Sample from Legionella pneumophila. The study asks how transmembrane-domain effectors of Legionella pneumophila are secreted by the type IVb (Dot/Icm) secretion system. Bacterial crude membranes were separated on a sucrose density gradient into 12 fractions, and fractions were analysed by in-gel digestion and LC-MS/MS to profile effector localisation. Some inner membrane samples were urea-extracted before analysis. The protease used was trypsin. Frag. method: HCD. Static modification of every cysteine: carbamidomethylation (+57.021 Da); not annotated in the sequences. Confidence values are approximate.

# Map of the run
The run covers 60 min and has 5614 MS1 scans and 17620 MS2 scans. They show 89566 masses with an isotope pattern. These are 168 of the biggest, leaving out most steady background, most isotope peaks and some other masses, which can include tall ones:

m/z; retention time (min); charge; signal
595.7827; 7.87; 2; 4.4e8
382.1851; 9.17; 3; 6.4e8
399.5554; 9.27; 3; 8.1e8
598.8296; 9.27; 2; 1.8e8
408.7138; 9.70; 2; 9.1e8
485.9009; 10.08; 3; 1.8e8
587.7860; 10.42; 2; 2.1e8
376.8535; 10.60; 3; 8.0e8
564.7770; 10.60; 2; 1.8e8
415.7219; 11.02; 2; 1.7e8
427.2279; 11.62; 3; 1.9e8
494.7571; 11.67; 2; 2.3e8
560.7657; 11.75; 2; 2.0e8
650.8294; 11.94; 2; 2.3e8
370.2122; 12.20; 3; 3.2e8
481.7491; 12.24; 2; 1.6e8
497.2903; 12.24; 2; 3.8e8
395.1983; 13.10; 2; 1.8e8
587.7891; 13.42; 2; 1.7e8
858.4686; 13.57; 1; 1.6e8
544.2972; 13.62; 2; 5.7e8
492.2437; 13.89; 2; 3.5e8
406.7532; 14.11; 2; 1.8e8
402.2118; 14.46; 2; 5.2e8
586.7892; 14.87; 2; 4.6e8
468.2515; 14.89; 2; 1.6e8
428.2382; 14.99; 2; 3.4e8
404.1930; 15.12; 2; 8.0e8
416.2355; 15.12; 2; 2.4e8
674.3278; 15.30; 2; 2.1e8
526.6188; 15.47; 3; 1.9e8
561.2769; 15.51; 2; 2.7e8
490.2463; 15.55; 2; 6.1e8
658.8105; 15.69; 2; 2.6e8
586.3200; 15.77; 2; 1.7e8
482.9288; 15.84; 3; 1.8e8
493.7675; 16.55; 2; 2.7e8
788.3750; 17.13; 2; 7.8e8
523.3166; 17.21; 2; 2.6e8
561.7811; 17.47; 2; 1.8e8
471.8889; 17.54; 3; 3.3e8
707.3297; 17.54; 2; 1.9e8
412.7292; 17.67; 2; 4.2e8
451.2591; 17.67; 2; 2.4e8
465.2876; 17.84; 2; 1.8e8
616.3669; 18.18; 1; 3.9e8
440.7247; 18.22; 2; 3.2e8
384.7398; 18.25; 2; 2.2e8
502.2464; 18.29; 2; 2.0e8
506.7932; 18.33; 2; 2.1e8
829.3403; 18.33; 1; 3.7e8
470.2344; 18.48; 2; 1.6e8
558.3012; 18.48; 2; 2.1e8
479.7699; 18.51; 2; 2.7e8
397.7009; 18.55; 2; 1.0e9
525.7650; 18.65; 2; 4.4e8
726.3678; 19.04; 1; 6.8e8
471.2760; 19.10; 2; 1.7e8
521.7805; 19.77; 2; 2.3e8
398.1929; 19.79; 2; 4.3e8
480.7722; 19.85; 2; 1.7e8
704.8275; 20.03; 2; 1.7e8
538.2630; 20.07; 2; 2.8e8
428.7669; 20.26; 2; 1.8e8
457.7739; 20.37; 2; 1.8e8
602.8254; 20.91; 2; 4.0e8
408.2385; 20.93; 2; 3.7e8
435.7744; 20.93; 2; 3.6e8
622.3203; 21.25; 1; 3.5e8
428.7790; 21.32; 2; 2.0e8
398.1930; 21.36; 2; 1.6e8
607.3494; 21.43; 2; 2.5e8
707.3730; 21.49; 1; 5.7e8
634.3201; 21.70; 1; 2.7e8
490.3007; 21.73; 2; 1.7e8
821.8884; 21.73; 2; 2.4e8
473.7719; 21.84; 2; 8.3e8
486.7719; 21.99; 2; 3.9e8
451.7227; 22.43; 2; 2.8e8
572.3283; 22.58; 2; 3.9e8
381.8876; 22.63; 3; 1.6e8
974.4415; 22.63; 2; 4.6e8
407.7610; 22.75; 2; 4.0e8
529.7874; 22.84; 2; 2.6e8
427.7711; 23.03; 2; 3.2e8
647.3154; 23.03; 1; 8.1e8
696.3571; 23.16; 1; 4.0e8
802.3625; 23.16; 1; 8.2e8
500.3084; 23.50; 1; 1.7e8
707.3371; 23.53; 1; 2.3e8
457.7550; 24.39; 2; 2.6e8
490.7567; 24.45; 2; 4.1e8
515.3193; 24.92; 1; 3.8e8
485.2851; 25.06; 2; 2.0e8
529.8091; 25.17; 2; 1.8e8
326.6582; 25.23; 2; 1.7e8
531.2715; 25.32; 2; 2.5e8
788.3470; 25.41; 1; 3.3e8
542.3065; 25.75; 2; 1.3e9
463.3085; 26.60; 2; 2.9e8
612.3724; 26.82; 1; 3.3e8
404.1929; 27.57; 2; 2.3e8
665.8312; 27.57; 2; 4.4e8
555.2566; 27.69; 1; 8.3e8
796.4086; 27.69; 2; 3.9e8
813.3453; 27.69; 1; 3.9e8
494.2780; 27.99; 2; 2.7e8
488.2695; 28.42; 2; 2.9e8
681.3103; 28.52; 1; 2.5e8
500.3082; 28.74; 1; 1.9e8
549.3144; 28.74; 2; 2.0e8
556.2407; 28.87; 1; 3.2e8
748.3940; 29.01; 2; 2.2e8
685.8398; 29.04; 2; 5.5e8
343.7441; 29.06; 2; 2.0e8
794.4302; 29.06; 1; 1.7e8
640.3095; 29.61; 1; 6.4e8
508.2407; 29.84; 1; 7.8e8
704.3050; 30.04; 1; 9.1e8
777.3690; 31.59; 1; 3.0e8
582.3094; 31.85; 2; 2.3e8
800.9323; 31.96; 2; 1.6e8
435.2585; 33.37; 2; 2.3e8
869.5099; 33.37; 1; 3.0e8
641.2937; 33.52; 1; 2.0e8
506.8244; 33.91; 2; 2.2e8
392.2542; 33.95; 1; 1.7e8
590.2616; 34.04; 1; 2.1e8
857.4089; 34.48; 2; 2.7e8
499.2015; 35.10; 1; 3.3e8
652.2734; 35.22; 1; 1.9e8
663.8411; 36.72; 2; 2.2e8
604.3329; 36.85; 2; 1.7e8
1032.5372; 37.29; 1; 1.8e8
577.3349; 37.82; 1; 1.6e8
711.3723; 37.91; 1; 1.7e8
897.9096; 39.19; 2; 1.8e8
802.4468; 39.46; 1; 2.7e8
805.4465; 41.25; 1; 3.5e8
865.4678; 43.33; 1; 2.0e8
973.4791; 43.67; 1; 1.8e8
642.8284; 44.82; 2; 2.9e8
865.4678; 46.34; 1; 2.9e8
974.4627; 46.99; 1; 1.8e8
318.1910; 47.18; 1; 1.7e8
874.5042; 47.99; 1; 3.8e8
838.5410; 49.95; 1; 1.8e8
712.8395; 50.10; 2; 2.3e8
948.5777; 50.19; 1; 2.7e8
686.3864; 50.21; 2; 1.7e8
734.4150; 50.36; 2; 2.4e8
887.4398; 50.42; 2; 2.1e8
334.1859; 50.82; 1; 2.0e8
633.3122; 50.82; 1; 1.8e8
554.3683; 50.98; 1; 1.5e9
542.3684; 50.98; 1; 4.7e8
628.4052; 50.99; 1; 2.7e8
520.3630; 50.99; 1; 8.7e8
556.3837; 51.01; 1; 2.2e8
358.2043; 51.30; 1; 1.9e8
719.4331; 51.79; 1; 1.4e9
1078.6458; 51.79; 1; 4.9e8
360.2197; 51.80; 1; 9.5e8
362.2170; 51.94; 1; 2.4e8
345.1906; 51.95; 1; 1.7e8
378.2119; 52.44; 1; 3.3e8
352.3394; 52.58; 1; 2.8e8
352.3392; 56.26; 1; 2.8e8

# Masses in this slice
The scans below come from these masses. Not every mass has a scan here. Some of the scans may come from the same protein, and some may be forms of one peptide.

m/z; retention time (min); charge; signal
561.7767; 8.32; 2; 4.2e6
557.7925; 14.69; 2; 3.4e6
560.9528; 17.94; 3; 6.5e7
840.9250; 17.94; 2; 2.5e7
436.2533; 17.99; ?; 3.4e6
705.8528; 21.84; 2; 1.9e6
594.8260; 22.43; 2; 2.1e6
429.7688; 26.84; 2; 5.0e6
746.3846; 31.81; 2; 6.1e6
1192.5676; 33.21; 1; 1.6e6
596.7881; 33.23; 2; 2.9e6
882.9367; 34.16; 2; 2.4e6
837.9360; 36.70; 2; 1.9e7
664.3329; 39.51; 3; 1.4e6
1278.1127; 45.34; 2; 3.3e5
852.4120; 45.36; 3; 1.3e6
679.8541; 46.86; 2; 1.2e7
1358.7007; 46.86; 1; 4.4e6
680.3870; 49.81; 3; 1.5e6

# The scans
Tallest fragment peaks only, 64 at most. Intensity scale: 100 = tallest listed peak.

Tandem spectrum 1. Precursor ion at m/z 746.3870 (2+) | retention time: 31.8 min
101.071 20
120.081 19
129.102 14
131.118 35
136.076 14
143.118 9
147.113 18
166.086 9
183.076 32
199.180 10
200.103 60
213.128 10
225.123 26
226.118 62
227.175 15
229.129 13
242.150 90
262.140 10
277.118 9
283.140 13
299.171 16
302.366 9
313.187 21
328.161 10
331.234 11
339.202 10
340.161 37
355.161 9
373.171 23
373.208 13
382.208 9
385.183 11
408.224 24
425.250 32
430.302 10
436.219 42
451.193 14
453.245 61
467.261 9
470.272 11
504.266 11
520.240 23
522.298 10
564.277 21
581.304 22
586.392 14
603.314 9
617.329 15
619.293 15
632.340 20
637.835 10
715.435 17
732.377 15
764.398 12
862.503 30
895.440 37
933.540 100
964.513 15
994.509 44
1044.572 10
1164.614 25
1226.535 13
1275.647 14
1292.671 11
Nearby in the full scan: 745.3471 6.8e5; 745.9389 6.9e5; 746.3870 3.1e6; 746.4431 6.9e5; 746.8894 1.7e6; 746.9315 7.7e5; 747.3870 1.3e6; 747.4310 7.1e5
Proposed peptide: AQQGIVYIDEIDK [near certain, 99%]
Source protein: ATP-dependent Clp protease ATP-binding subunit ClpX (clpX, Q5ZUE0)
Ions assigned: 147.113 (y1) | 262.140 (y2) | 504.266 (y4) | 619.293 (y5) | 732.377 (y6) | 895.440 (y7) | 994.509 (y8) | 1164.614 (y10) | 1292.671 (y11) | 200.103 (b2) | 328.161 (b3) | 385.183 (b4) | 129.102 (y1-H2O) | 1275.647 (y11-NH3) | 637.835 (y11-H2O^2) | 183.076 (b2-NH3) | 299.171 (internal QGI) | 101.071 (imm(Q)) | 136.076 (imm(Y))

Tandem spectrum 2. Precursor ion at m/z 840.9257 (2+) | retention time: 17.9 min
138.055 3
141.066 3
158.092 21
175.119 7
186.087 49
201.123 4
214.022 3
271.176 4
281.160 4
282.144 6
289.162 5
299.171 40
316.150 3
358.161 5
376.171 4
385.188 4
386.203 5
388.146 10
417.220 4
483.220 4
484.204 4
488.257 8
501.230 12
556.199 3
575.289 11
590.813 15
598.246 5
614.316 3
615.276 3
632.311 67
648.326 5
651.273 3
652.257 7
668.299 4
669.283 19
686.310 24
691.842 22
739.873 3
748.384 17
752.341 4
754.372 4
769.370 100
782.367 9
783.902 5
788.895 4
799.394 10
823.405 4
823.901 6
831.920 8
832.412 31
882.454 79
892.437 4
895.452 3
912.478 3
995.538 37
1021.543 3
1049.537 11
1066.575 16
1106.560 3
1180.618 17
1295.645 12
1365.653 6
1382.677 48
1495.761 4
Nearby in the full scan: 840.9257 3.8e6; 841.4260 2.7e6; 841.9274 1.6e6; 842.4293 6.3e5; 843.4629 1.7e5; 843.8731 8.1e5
Proposed peptide: NAISDNAIIHGSAQNR [near certain, 99%]
Source protein: OmpA family protein (JBJ86_09025, A0AAN5T580)
Ions assigned: 175.119 (y1) | 289.162 (y2) | 417.220 (y3) | 488.257 (y4) | 575.289 (y5) | 632.311 (y6) | 769.370 (y7) | 882.454 (y8) | 995.538 (y9) | 1066.575 (y10) | 1180.618 (y11) | 590.813 (y11^2) | 1295.645 (y12) | 648.326 (y12^2) | 1382.677 (y13) | 691.842 (y13^2) | 1495.761 (y14) | 748.384 (y14^2) | 783.902 (y15^2) | 186.087 (b2) | 299.171 (b3) | 386.203 (b4) | 501.230 (b5) | 615.276 (b6) | 686.310 (b7) | 799.394 (b8) | 912.478 (b9) | 1049.537 (b10) | 1106.560 (b11) | 752.341 (y7-NH3) | 1365.653 (y13-NH3) | 739.873 (y14-NH3^2) | 281.160 (b3-H2O) | 282.144 (b3-NH3) | 483.220 (b5-H2O) | 484.204 (b5-NH3) | 598.246 (b6-NH3) | 668.299 (b7-H2O) | 669.283 (b7-NH3) | 782.367 (b8-NH3) | 895.452 (b9-NH3) | 158.092 (a2) | 271.176 (a3) | 1021.543 (a10) | 831.920 (prec-H2O^2) | 832.412 (prec-NH3^2) | 201.123 (internal IS) | 316.150 (internal ISD) | 388.146 (internal SDNA)

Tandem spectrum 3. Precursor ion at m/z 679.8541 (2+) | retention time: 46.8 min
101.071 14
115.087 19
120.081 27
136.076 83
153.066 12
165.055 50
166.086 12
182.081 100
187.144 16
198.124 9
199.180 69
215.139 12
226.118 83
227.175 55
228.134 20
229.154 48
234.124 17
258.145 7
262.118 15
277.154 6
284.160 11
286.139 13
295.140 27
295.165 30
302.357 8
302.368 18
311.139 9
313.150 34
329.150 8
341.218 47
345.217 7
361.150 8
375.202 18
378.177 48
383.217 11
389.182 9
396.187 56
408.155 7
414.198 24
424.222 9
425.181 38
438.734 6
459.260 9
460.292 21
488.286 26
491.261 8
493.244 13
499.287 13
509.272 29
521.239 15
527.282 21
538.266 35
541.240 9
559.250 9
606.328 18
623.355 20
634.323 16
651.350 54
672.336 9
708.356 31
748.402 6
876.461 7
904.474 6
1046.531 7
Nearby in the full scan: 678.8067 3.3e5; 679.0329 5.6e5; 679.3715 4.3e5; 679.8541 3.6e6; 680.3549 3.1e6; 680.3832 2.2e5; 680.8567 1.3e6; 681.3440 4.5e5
Proposed peptide: LLNFYPQSTIY [near certain, 99%]
Source protein: OmpA family protein (JBJ86_09025, A0AAN5T580)
Ions assigned: 182.081 (y1) | 295.165 (y2) | 708.356 (y6) | 227.175 (b2) | 341.218 (b3) | 488.286 (b4) | 651.350 (b5) | 748.402 (b6) | 876.461 (b7) | 277.154 (y2-H2O) | 634.323 (b5-NH3) | 1046.531 (b9-H2O) | 199.180 (a2) | 460.292 (a4) | 623.355 (a5) | 295.140 (internal PQS-H2O) | 313.150 (internal PQS) | 375.202 (internal LNF) | 389.182 (internal YPQ) | 414.198 (internal PQST) | 425.181 (internal NFY) | 527.282 (internal PQSTI) | 538.266 (internal LNFY) | 101.071 (imm(Q)) | 120.081 (imm(F)) | 136.076 (imm(Y))

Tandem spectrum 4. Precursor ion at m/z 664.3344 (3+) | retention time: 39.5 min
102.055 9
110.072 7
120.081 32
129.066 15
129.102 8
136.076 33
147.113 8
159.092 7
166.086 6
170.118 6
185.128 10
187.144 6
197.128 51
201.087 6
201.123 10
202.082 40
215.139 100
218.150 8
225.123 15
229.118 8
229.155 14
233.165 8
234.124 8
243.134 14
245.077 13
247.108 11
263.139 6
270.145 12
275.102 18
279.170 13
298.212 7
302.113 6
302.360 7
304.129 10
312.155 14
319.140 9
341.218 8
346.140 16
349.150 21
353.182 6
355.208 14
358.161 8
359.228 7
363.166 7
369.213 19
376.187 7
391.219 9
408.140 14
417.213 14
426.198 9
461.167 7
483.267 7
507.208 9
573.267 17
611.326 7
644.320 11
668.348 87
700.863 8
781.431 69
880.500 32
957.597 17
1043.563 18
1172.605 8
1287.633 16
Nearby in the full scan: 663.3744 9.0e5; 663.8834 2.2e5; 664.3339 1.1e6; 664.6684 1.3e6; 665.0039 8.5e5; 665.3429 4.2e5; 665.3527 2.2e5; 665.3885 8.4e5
Proposed peptide: EISNFLDEYVIGQQHAK [near certain, 99%]
Source protein: ATP-dependent Clp protease ATP-binding subunit ClpX (clpX, Q5ZUE0)
Ions assigned: 147.113 (y1) | 218.150 (y2) | 355.208 (y3) | 483.267 (y4) | 611.326 (y5) | 668.348 (y6) | 781.431 (y7) | 391.219 (y7^2) | 880.500 (y8) | 1043.563 (y9) | 1172.605 (y10) | 1287.633 (y11) | 644.320 (y11^2) | 700.863 (y12^2) | 243.134 (b2) | 129.102 (y1-H2O) | 201.123 (y2-NH3) | 225.123 (b2-H2O) | 312.155 (b3-H2O) | 426.198 (b4-H2O) | 573.267 (b5-H2O) | 102.055 (a1) | 215.139 (a2) | 202.082 (internal SN) | 229.118 (internal LD) | 245.077 (internal DE) | 263.139 (internal YV) | 349.150 (internal SNF) | 358.161 (internal LDE) | 376.187 (internal FLD) | 408.140 (internal DEY) | 507.208 (internal DEYV) | 110.072 (imm(H)) | 120.081 (imm(F)) | 136.076 (imm(Y))

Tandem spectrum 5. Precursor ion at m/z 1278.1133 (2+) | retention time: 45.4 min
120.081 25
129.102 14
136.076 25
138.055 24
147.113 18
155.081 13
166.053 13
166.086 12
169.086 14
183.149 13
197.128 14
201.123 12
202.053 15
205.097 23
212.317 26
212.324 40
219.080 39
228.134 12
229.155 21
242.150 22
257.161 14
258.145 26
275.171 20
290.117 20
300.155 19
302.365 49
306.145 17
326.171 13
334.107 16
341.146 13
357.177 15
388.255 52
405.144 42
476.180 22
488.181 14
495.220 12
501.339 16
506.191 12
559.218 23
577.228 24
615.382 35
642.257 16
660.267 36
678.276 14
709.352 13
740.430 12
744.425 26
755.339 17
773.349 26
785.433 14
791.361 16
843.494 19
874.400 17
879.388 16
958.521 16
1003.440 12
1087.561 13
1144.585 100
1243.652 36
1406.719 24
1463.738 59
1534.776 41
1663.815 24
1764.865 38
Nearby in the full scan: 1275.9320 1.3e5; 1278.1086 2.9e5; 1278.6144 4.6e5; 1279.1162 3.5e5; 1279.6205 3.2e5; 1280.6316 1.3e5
Proposed peptide: AM(+15.99)ADATTLTEAGYVGEDVENIIQK [near certain, 99%]
Source protein: ATP-dependent Clp protease ATP-binding subunit ClpX (clpX, Q5ZUE0)
Ions assigned: 147.113 (y1) | 275.171 (y2) | 388.255 (y3) | 501.339 (y4) | 615.382 (y5) | 744.425 (y6) | 843.494 (y7) | 958.521 (y8) | 1087.561 (y9) | 1144.585 (y10) | 1243.652 (y11) | 1406.719 (y12) | 1463.738 (y13) | 1534.776 (y14) | 1663.815 (y15) | 1764.865 (y16) | 219.080 (b2) | 290.117 (b3) | 405.144 (b4) | 476.180 (b5) | 577.228 (b6) | 678.276 (b7) | 791.361 (b8) | 129.102 (y1-H2O) | 257.161 (y2-H2O) | 258.145 (y2-NH3) | 155.081 (b2-CH4SO) | 341.146 (b4-CH4SO) | 559.218 (b6-H2O) | 660.267 (b7-H2O) | 773.349 (b8-H2O) | 874.400 (b9-H2O) | 1003.440 (b10-H2O) | 228.134 (internal NI) | 242.150 (internal IQ) | 334.107 (internal M(+15.99)AD) | 357.177 (internal ENI) | 136.076 (imm(Y))

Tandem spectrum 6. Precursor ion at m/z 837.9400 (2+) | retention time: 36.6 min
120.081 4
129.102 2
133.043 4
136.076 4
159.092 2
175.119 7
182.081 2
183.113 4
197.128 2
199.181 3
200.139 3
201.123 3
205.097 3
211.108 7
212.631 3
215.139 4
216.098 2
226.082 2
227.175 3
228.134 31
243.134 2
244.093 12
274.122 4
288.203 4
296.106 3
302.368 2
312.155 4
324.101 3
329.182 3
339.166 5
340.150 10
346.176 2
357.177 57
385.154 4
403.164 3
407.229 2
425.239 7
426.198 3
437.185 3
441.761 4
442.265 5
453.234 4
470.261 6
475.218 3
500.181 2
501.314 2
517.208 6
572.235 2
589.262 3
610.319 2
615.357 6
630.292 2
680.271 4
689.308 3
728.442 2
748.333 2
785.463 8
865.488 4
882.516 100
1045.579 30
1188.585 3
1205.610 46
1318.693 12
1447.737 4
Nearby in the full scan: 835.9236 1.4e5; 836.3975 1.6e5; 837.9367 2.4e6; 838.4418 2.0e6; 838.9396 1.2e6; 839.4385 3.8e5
Proposed peptide: LNEICYPGLNNVIR [near certain, 99%]
Source protein: OmpA family protein (JBJ86_09025, A0AAN5T580)
Ions assigned: 175.119 (y1) | 288.203 (y2) | 501.314 (y4) | 615.357 (y5) | 728.442 (y6) | 785.463 (y7) | 882.516 (y8) | 441.761 (y8^2) | 1045.579 (y9) | 1205.610 (y10) | 1318.693 (y11) | 1447.737 (y12) | 228.134 (b2) | 357.177 (b3) | 470.261 (b4) | 630.292 (b5) | 865.488 (y8-NH3) | 1188.585 (y10-NH3) | 211.108 (b2-NH3) | 339.166 (b3-H2O) | 340.150 (b3-NH3) | 453.234 (b4-NH3) | 200.139 (a2) | 329.182 (a3) | 442.265 (a4) | 215.139 (internal EI-CO) | 216.098 (internal NE-CO) | 226.082 (internal NE-H2O) | 243.134 (internal EI) | 244.093 (internal NE) | 274.122 (internal IC) | 296.106 (internal CY-CO) | 324.101 (internal CY) | 385.154 (internal EIC-H2O) | 403.164 (internal EIC) | 437.185 (internal ICY) | 517.208 (internal NEIC) | 133.043 (imm(C(cam))) | 136.076 (imm(Y))

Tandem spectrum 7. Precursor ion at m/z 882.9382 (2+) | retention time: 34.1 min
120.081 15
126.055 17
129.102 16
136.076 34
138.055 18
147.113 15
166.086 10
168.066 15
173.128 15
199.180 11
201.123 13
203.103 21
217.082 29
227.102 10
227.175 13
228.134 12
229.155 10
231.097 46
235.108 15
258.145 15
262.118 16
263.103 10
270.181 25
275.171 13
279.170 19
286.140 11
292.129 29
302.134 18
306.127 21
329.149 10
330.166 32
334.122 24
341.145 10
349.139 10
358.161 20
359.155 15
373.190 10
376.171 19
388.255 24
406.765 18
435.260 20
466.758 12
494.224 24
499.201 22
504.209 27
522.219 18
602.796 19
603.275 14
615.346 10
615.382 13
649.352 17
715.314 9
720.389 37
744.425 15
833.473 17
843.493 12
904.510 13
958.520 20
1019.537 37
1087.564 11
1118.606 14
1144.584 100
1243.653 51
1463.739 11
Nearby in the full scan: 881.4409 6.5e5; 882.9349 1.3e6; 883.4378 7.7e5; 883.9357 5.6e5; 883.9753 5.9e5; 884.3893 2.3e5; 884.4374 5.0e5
Against scan 5, the neutral mass is about 790.35 Da lighter. The peaks in common include that scan's y5, y6, y7, y8, y9, y10, y11 and y13.
Proposed peptide: TEAGYVGEDVENIIQK [near certain, 99%]
Source protein: ATP-dependent Clp protease ATP-binding subunit ClpX (clpX, Q5ZUE0)
Ions assigned: 147.113 (y1) | 275.171 (y2) | 388.255 (y3) | 615.382 (y5) | 744.425 (y6) | 843.493 (y7) | 958.520 (y8) | 1087.564 (y9) | 1144.584 (y10) | 1243.653 (y11) | 1463.739 (y13) | 231.097 (b2) | 302.134 (b3) | 359.155 (b4) | 522.219 (b5) | 129.102 (y1-H2O) | 258.145 (y2-NH3) | 341.145 (b4-H2O) | 504.209 (b5-H2O) | 603.275 (b6-H2O) | 203.103 (a2) | 494.224 (a5) | 199.180 (internal II-CO) | 227.175 (internal II) | 228.134 (internal NI) | 286.140 (internal VGE) | 292.129 (internal AGY) | 136.076 (imm(Y))

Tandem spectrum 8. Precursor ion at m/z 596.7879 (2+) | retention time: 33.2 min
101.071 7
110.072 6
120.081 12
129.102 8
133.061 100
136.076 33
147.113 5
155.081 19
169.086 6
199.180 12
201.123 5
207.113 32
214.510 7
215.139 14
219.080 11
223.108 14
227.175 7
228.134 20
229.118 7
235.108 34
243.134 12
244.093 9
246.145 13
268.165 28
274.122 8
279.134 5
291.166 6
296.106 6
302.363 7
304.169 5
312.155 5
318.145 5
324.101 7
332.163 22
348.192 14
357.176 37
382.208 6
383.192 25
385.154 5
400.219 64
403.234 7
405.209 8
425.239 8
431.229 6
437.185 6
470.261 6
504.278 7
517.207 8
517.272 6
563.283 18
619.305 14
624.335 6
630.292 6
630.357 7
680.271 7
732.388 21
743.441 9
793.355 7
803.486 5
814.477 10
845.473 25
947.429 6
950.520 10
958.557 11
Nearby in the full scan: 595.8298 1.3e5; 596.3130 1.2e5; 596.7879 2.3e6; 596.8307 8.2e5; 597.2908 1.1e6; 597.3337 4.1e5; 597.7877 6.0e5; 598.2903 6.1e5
Compared with scan 6, this peptide measures about 482.30 Da lighter. Recurring here: scan 6's b2, b3, b4 and b5. Moved by the same mass: that scan's y6 to 246.145 (y2 here), y8 to 400.219 (y4 here), y9 to 563.283 (y5 here).
Proposed peptide: LNEICYPGLN [near certain, 99%]
Source protein: OmpA family protein (JBJ86_09025, A0AAN5T580)
Ions assigned: 133.061 (y1) | 246.145 (y2) | 400.219 (y4) | 563.283 (y5) | 228.134 (b2) | 357.176 (b3) | 470.261 (b4) | 630.292 (b5) | 793.355 (b6) | 947.429 (b8) | 229.118 (y2-NH3) | 382.208 (y4-H2O) | 383.192 (y4-NH3) | 268.165 (internal PGL) | 318.145 (internal YPG) | 431.229 (internal YPGL) | 437.185 (internal ICY) | 517.207 (internal NEIC) | 136.076 (imm(Y))

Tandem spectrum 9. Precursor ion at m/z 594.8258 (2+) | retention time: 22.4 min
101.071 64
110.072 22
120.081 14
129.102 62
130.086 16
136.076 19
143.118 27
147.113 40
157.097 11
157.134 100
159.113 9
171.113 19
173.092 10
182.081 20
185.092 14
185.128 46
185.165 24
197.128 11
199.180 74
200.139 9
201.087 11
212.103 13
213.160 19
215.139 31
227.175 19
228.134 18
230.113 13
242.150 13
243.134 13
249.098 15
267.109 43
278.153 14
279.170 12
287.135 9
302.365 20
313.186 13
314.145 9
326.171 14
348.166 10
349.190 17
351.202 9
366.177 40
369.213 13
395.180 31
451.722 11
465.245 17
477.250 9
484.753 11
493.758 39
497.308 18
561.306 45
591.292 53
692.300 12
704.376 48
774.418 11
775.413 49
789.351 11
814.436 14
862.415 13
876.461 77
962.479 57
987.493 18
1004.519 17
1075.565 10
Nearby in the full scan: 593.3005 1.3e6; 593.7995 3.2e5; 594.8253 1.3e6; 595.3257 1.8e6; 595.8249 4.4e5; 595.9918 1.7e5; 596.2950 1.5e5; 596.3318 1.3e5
Proposed peptide: ALQTAINQAMK [near certain, 99%]
Source protein: Ubiquinone biosynthesis accessory factor UbiJ (ubiJ, A0AAN5PFX0)
Ions assigned: 147.113 (y1) | 278.153 (y2) | 349.190 (y3) | 477.250 (y4) | 591.292 (y5) | 704.376 (y6) | 775.413 (y7) | 876.461 (y8) | 1004.519 (y9) | 185.128 (b2) | 313.186 (b3) | 129.102 (y1-H2O) | 130.086 (y1-NH3) | 987.493 (y9-NH3) | 493.758 (y9-H2O^2) | 157.134 (a2) | 314.145 (internal NQA) | 101.071 (imm(Q))

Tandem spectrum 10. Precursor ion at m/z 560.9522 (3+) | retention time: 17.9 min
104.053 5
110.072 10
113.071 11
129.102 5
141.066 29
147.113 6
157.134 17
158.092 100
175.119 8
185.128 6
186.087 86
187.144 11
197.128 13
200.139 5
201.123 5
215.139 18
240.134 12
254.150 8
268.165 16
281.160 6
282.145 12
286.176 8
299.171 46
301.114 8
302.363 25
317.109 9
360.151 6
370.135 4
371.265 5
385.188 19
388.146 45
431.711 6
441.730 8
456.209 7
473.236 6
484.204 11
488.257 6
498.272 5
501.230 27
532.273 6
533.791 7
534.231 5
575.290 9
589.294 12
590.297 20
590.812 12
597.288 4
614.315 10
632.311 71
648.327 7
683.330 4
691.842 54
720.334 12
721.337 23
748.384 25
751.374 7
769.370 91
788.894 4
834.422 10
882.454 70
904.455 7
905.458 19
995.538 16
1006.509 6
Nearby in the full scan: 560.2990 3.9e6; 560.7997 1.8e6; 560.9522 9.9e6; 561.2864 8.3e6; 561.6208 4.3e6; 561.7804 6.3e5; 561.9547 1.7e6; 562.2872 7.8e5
The same neutral mass as scan 2, at another charge and at about the same time. The peaks in common include that scan's y6, y7, y8, y9, y11^2, y12^2, y13^2 and y14^2.
Proposed peptide: NAISDNAIIHGSAQNR [near certain, 99%]
Source protein: OmpA family protein (JBJ86_09025, A0AAN5T580)
Ions assigned: 175.119 (y1) | 488.257 (y4) | 575.290 (y5) | 632.311 (y6) | 769.370 (y7) | 385.188 (y7^2) | 882.454 (y8) | 441.730 (y8^2) | 995.538 (y9) | 498.272 (y9^2) | 533.791 (y10^2) | 590.812 (y11^2) | 648.327 (y12^2) | 691.842 (y13^2) | 748.384 (y14^2) | 186.087 (b2) | 299.171 (b3) | 501.230 (b5) | 683.330 (y13-NH3^2) | 281.160 (b3-H2O) | 282.145 (b3-NH3) | 484.204 (b5-NH3) | 158.092 (a2) | 473.236 (a5) | 157.134 (internal AI-CO) | 185.128 (internal AI) | 201.123 (internal IS) | 301.114 (internal DNA) | 317.109 (internal SDN) | 388.146 (internal SDNA) | 110.072 (imm(H))
Likely co-fragmented peptide: ITAIMGPSGSGK (2+), giving 147.113 (y1) | 215.139 (b2) | 286.176 (b3) | 532.273 (y6) | 589.294 (y7) | 720.334 (y8) | 904.455 (y10)

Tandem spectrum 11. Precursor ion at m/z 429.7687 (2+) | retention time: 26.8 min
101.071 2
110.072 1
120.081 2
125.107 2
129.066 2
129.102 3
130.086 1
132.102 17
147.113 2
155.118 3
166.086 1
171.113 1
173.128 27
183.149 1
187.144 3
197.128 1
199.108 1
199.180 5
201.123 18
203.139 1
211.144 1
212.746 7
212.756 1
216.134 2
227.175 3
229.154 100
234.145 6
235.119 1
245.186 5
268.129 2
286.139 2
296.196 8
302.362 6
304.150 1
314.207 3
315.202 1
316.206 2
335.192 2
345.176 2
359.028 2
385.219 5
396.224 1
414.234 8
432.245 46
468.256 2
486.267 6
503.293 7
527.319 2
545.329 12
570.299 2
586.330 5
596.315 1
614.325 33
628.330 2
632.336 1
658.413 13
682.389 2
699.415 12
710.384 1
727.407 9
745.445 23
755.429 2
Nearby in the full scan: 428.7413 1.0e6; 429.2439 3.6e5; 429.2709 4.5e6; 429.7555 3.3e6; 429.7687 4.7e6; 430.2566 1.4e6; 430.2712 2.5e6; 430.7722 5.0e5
Proposed peptide: LSLLPTSK [near certain, 99%]
Source protein: Ubiquinone biosynthesis accessory factor UbiJ (ubiJ, A0AAN5PFX0)
Ions assigned: 147.113 (y1) | 234.145 (y2) | 335.192 (y3) | 432.245 (y4) | 545.329 (y5) | 658.413 (y6) | 745.445 (y7) | 201.123 (b2) | 314.207 (b3) | 129.102 (y1-H2O) | 130.086 (y1-NH3) | 216.134 (y2-H2O) | 414.234 (y4-H2O) | 527.319 (y5-H2O) | 296.196 (b3-H2O) | 173.128 (a2) | 268.129 (internal PTS-H2O) | 286.139 (internal PTS)

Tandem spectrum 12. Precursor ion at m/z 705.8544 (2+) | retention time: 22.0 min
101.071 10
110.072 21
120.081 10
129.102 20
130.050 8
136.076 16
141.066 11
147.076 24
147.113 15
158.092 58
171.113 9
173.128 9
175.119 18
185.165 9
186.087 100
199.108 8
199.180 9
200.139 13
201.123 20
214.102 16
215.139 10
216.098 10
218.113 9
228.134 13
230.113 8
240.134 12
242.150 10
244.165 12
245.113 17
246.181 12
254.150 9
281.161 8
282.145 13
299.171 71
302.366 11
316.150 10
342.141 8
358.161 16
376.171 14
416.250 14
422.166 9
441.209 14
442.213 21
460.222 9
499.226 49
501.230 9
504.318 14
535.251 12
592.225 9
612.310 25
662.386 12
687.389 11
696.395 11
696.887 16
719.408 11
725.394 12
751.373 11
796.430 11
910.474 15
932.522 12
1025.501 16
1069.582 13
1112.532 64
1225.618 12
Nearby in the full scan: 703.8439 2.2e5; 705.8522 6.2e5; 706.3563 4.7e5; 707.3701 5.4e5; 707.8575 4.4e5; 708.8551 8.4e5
Relative to scan 10, the neutral mass is about 270.14 Da lighter. Shared peaks include scan 10's b2, b3 and b5. Moved by the same mass: scan 10's y4 to 218.113 (y2 here), y7 to 499.226 (y5 here), y8 to 612.310 (y6 here), y9 to 725.394 (y7 here).
Proposed peptide: NAISDNAIIHGSAQ [near certain, 99%]
Source protein: OmpA family protein (JBJ86_09025, A0AAN5T580)
Ions assigned: 147.076 (y1) | 218.113 (y2) | 499.226 (y5) | 612.310 (y6) | 725.394 (y7) | 796.430 (y8) | 910.474 (y9) | 1025.501 (y10) | 1112.532 (y11) | 1225.618 (y12) | 186.087 (b2) | 299.171 (b3) | 501.230 (b5) | 130.050 (y1-NH3) | 281.161 (b3-H2O) | 282.145 (b3-NH3) | 158.092 (a2) | 173.128 (internal IS-CO) | 201.123 (internal IS) | 216.098 (internal GSA) | 316.150 (internal ISD) | 101.071 (imm(Q)) | 110.072 (imm(H))

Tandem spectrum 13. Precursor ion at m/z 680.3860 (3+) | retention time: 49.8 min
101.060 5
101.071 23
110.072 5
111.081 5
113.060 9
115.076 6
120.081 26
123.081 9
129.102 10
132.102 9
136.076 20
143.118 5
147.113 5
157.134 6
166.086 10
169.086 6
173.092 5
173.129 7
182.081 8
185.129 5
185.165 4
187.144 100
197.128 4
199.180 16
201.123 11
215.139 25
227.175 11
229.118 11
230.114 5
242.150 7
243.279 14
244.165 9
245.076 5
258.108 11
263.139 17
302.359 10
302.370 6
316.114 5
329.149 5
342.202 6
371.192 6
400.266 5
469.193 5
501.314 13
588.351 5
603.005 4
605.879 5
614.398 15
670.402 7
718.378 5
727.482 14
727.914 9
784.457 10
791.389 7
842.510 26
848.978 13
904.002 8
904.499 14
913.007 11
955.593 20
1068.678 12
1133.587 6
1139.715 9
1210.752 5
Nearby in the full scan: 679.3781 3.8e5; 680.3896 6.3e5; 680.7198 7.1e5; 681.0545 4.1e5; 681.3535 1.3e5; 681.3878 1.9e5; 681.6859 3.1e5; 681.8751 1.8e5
Proposed peptide: TLQELDEAALIDILTRPK [near certain, 99%]
Source protein: ATP-dependent Clp protease ATP-binding subunit ClpX (clpX, Q5ZUE0)
Ions assigned: 147.113 (y1) | 244.165 (y2) | 400.266 (y3) | 501.314 (y4) | 614.398 (y5) | 727.482 (y6) | 842.510 (y7) | 955.593 (y8) | 1068.678 (y9) | 1139.715 (y10) | 1210.752 (y11) | 605.879 (y11^2) | 670.402 (y12^2) | 727.914 (y13^2) | 784.457 (y14^2) | 848.978 (y15^2) | 913.007 (y16^2) | 215.139 (b2) | 129.102 (y1-H2O) | 904.002 (y16-H2O^2) | 904.499 (y16-NH3^2) | 197.128 (b2-H2O) | 187.144 (a2) | 157.134 (internal AL-CO) | 185.129 (internal AL) | 199.180 (internal LI-CO) | 201.123 (internal LD-CO) | 227.175 (internal LI) | 229.118 (internal LD) | 230.114 (internal QE-CO) | 242.150 (internal LQ) | 245.076 (internal DE) | 258.108 (internal QE) | 316.114 (internal DEA) | 342.202 (internal LID) | 371.192 (internal LQE) | 101.071 (imm(Q))

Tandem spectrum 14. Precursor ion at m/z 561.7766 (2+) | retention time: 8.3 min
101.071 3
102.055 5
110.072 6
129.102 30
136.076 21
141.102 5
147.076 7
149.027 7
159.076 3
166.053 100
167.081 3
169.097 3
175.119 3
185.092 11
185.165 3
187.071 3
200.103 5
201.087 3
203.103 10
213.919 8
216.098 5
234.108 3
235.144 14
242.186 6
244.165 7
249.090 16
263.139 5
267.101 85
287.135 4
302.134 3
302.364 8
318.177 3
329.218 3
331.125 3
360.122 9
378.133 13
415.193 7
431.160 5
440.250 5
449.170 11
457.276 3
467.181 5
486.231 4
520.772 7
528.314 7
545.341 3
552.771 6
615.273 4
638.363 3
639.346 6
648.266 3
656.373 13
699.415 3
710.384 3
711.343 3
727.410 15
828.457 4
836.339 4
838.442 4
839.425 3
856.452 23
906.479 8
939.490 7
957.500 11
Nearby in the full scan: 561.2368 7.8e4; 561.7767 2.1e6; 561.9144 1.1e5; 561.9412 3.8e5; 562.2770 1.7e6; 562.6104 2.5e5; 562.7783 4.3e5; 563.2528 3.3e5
Proposed peptide: KLSQAQAETM(+15.99) [near certain, 99%]
Source protein: OmpA family protein (JBJ86_09025, A0AAN5T580)
Ions assigned: 166.053 (y1) | 267.101 (y2) | 467.181 (y4) | 242.186 (b2) | 329.218 (b3) | 457.276 (b4) | 528.314 (b5) | 656.373 (b6) | 727.410 (b7) | 856.452 (b8) | 957.500 (b9) | 203.103 (y2-CH4SO) | 249.090 (y2-H2O) | 378.133 (y3-H2O) | 449.170 (y4-H2O) | 648.266 (y6-H2O) | 440.250 (b4-NH3) | 638.363 (b6-H2O) | 639.346 (b6-NH3) | 710.384 (b7-NH3) | 838.442 (b8-H2O) | 839.425 (b8-NH3) | 939.490 (b9-H2O) | 699.415 (a7) | 828.457 (a8) | 552.771 (prec-H2O^2) | 200.103 (internal QA) | 201.087 (internal AE) | 216.098 (internal SQ) | 287.135 (internal SQA) | 302.134 (internal AET) | 415.193 (internal SQAQ) | 101.071 (imm(Q)) | 102.055 (imm(E))

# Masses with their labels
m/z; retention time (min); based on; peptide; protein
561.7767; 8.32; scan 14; KLSQAQAETM(+15.99); OmpA family protein (A0AAN5T580)
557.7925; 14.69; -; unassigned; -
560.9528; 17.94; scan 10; NAISDNAIIHGSAQNR; OmpA family protein (A0AAN5T580)
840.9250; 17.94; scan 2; NAISDNAIIHGSAQNR; OmpA family protein (A0AAN5T580)
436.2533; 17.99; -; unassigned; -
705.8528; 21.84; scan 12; NAISDNAIIHGSAQ; OmpA family protein (A0AAN5T580)
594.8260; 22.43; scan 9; ALQTAINQAMK; ubiJ
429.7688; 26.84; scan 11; LSLLPTSK; ubiJ
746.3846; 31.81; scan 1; AQQGIVYIDEIDK; clpX
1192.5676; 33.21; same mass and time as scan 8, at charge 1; LNEICYPGLN; OmpA family protein (A0AAN5T580)
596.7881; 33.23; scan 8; LNEICYPGLN; OmpA family protein (A0AAN5T580)
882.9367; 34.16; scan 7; TEAGYVGEDVENIIQK; clpX
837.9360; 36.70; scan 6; LNEICYPGLNNVIR; OmpA family protein (A0AAN5T580)
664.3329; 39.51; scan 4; EISNFLDEYVIGQQHAK; clpX
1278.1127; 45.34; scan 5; AM(+15.99)ADATTLTEAGYVGEDVENIIQK; clpX
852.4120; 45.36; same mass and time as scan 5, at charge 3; AM(+15.99)ADATTLTEAGYVGEDVENIIQK; clpX
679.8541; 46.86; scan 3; LLNFYPQSTIY; OmpA family protein (A0AAN5T580)
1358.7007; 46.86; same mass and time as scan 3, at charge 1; LLNFYPQSTIY; OmpA family protein (A0AAN5T580)
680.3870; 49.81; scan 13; TLQELDEAALIDILTRPK; clpX

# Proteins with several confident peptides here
- Scans 1, 4, 5, 7 and 13: 5 peptides of ATP-dependent Clp protease ATP-binding subunit ClpX (clpX, Q5ZUE0). These scans cover residues 68-84, 139-162, 174-186 and 311-328 of its 424 residues.
- Scans 2, 3, 6, 8, 10, 12 and 14: 6 peptides of OmpA family protein (JBJ86_09025, A0AAN5T580). These scans cover residues 140-164, 180-189 and 212-227 of its 249 residues.
- Scans 9 and 11: 2 peptides of Ubiquinone biosynthesis accessory factor UbiJ (ubiJ, A0AAN5PFX0). These scans cover residues 11-21 and 82-89 of its 207 residues.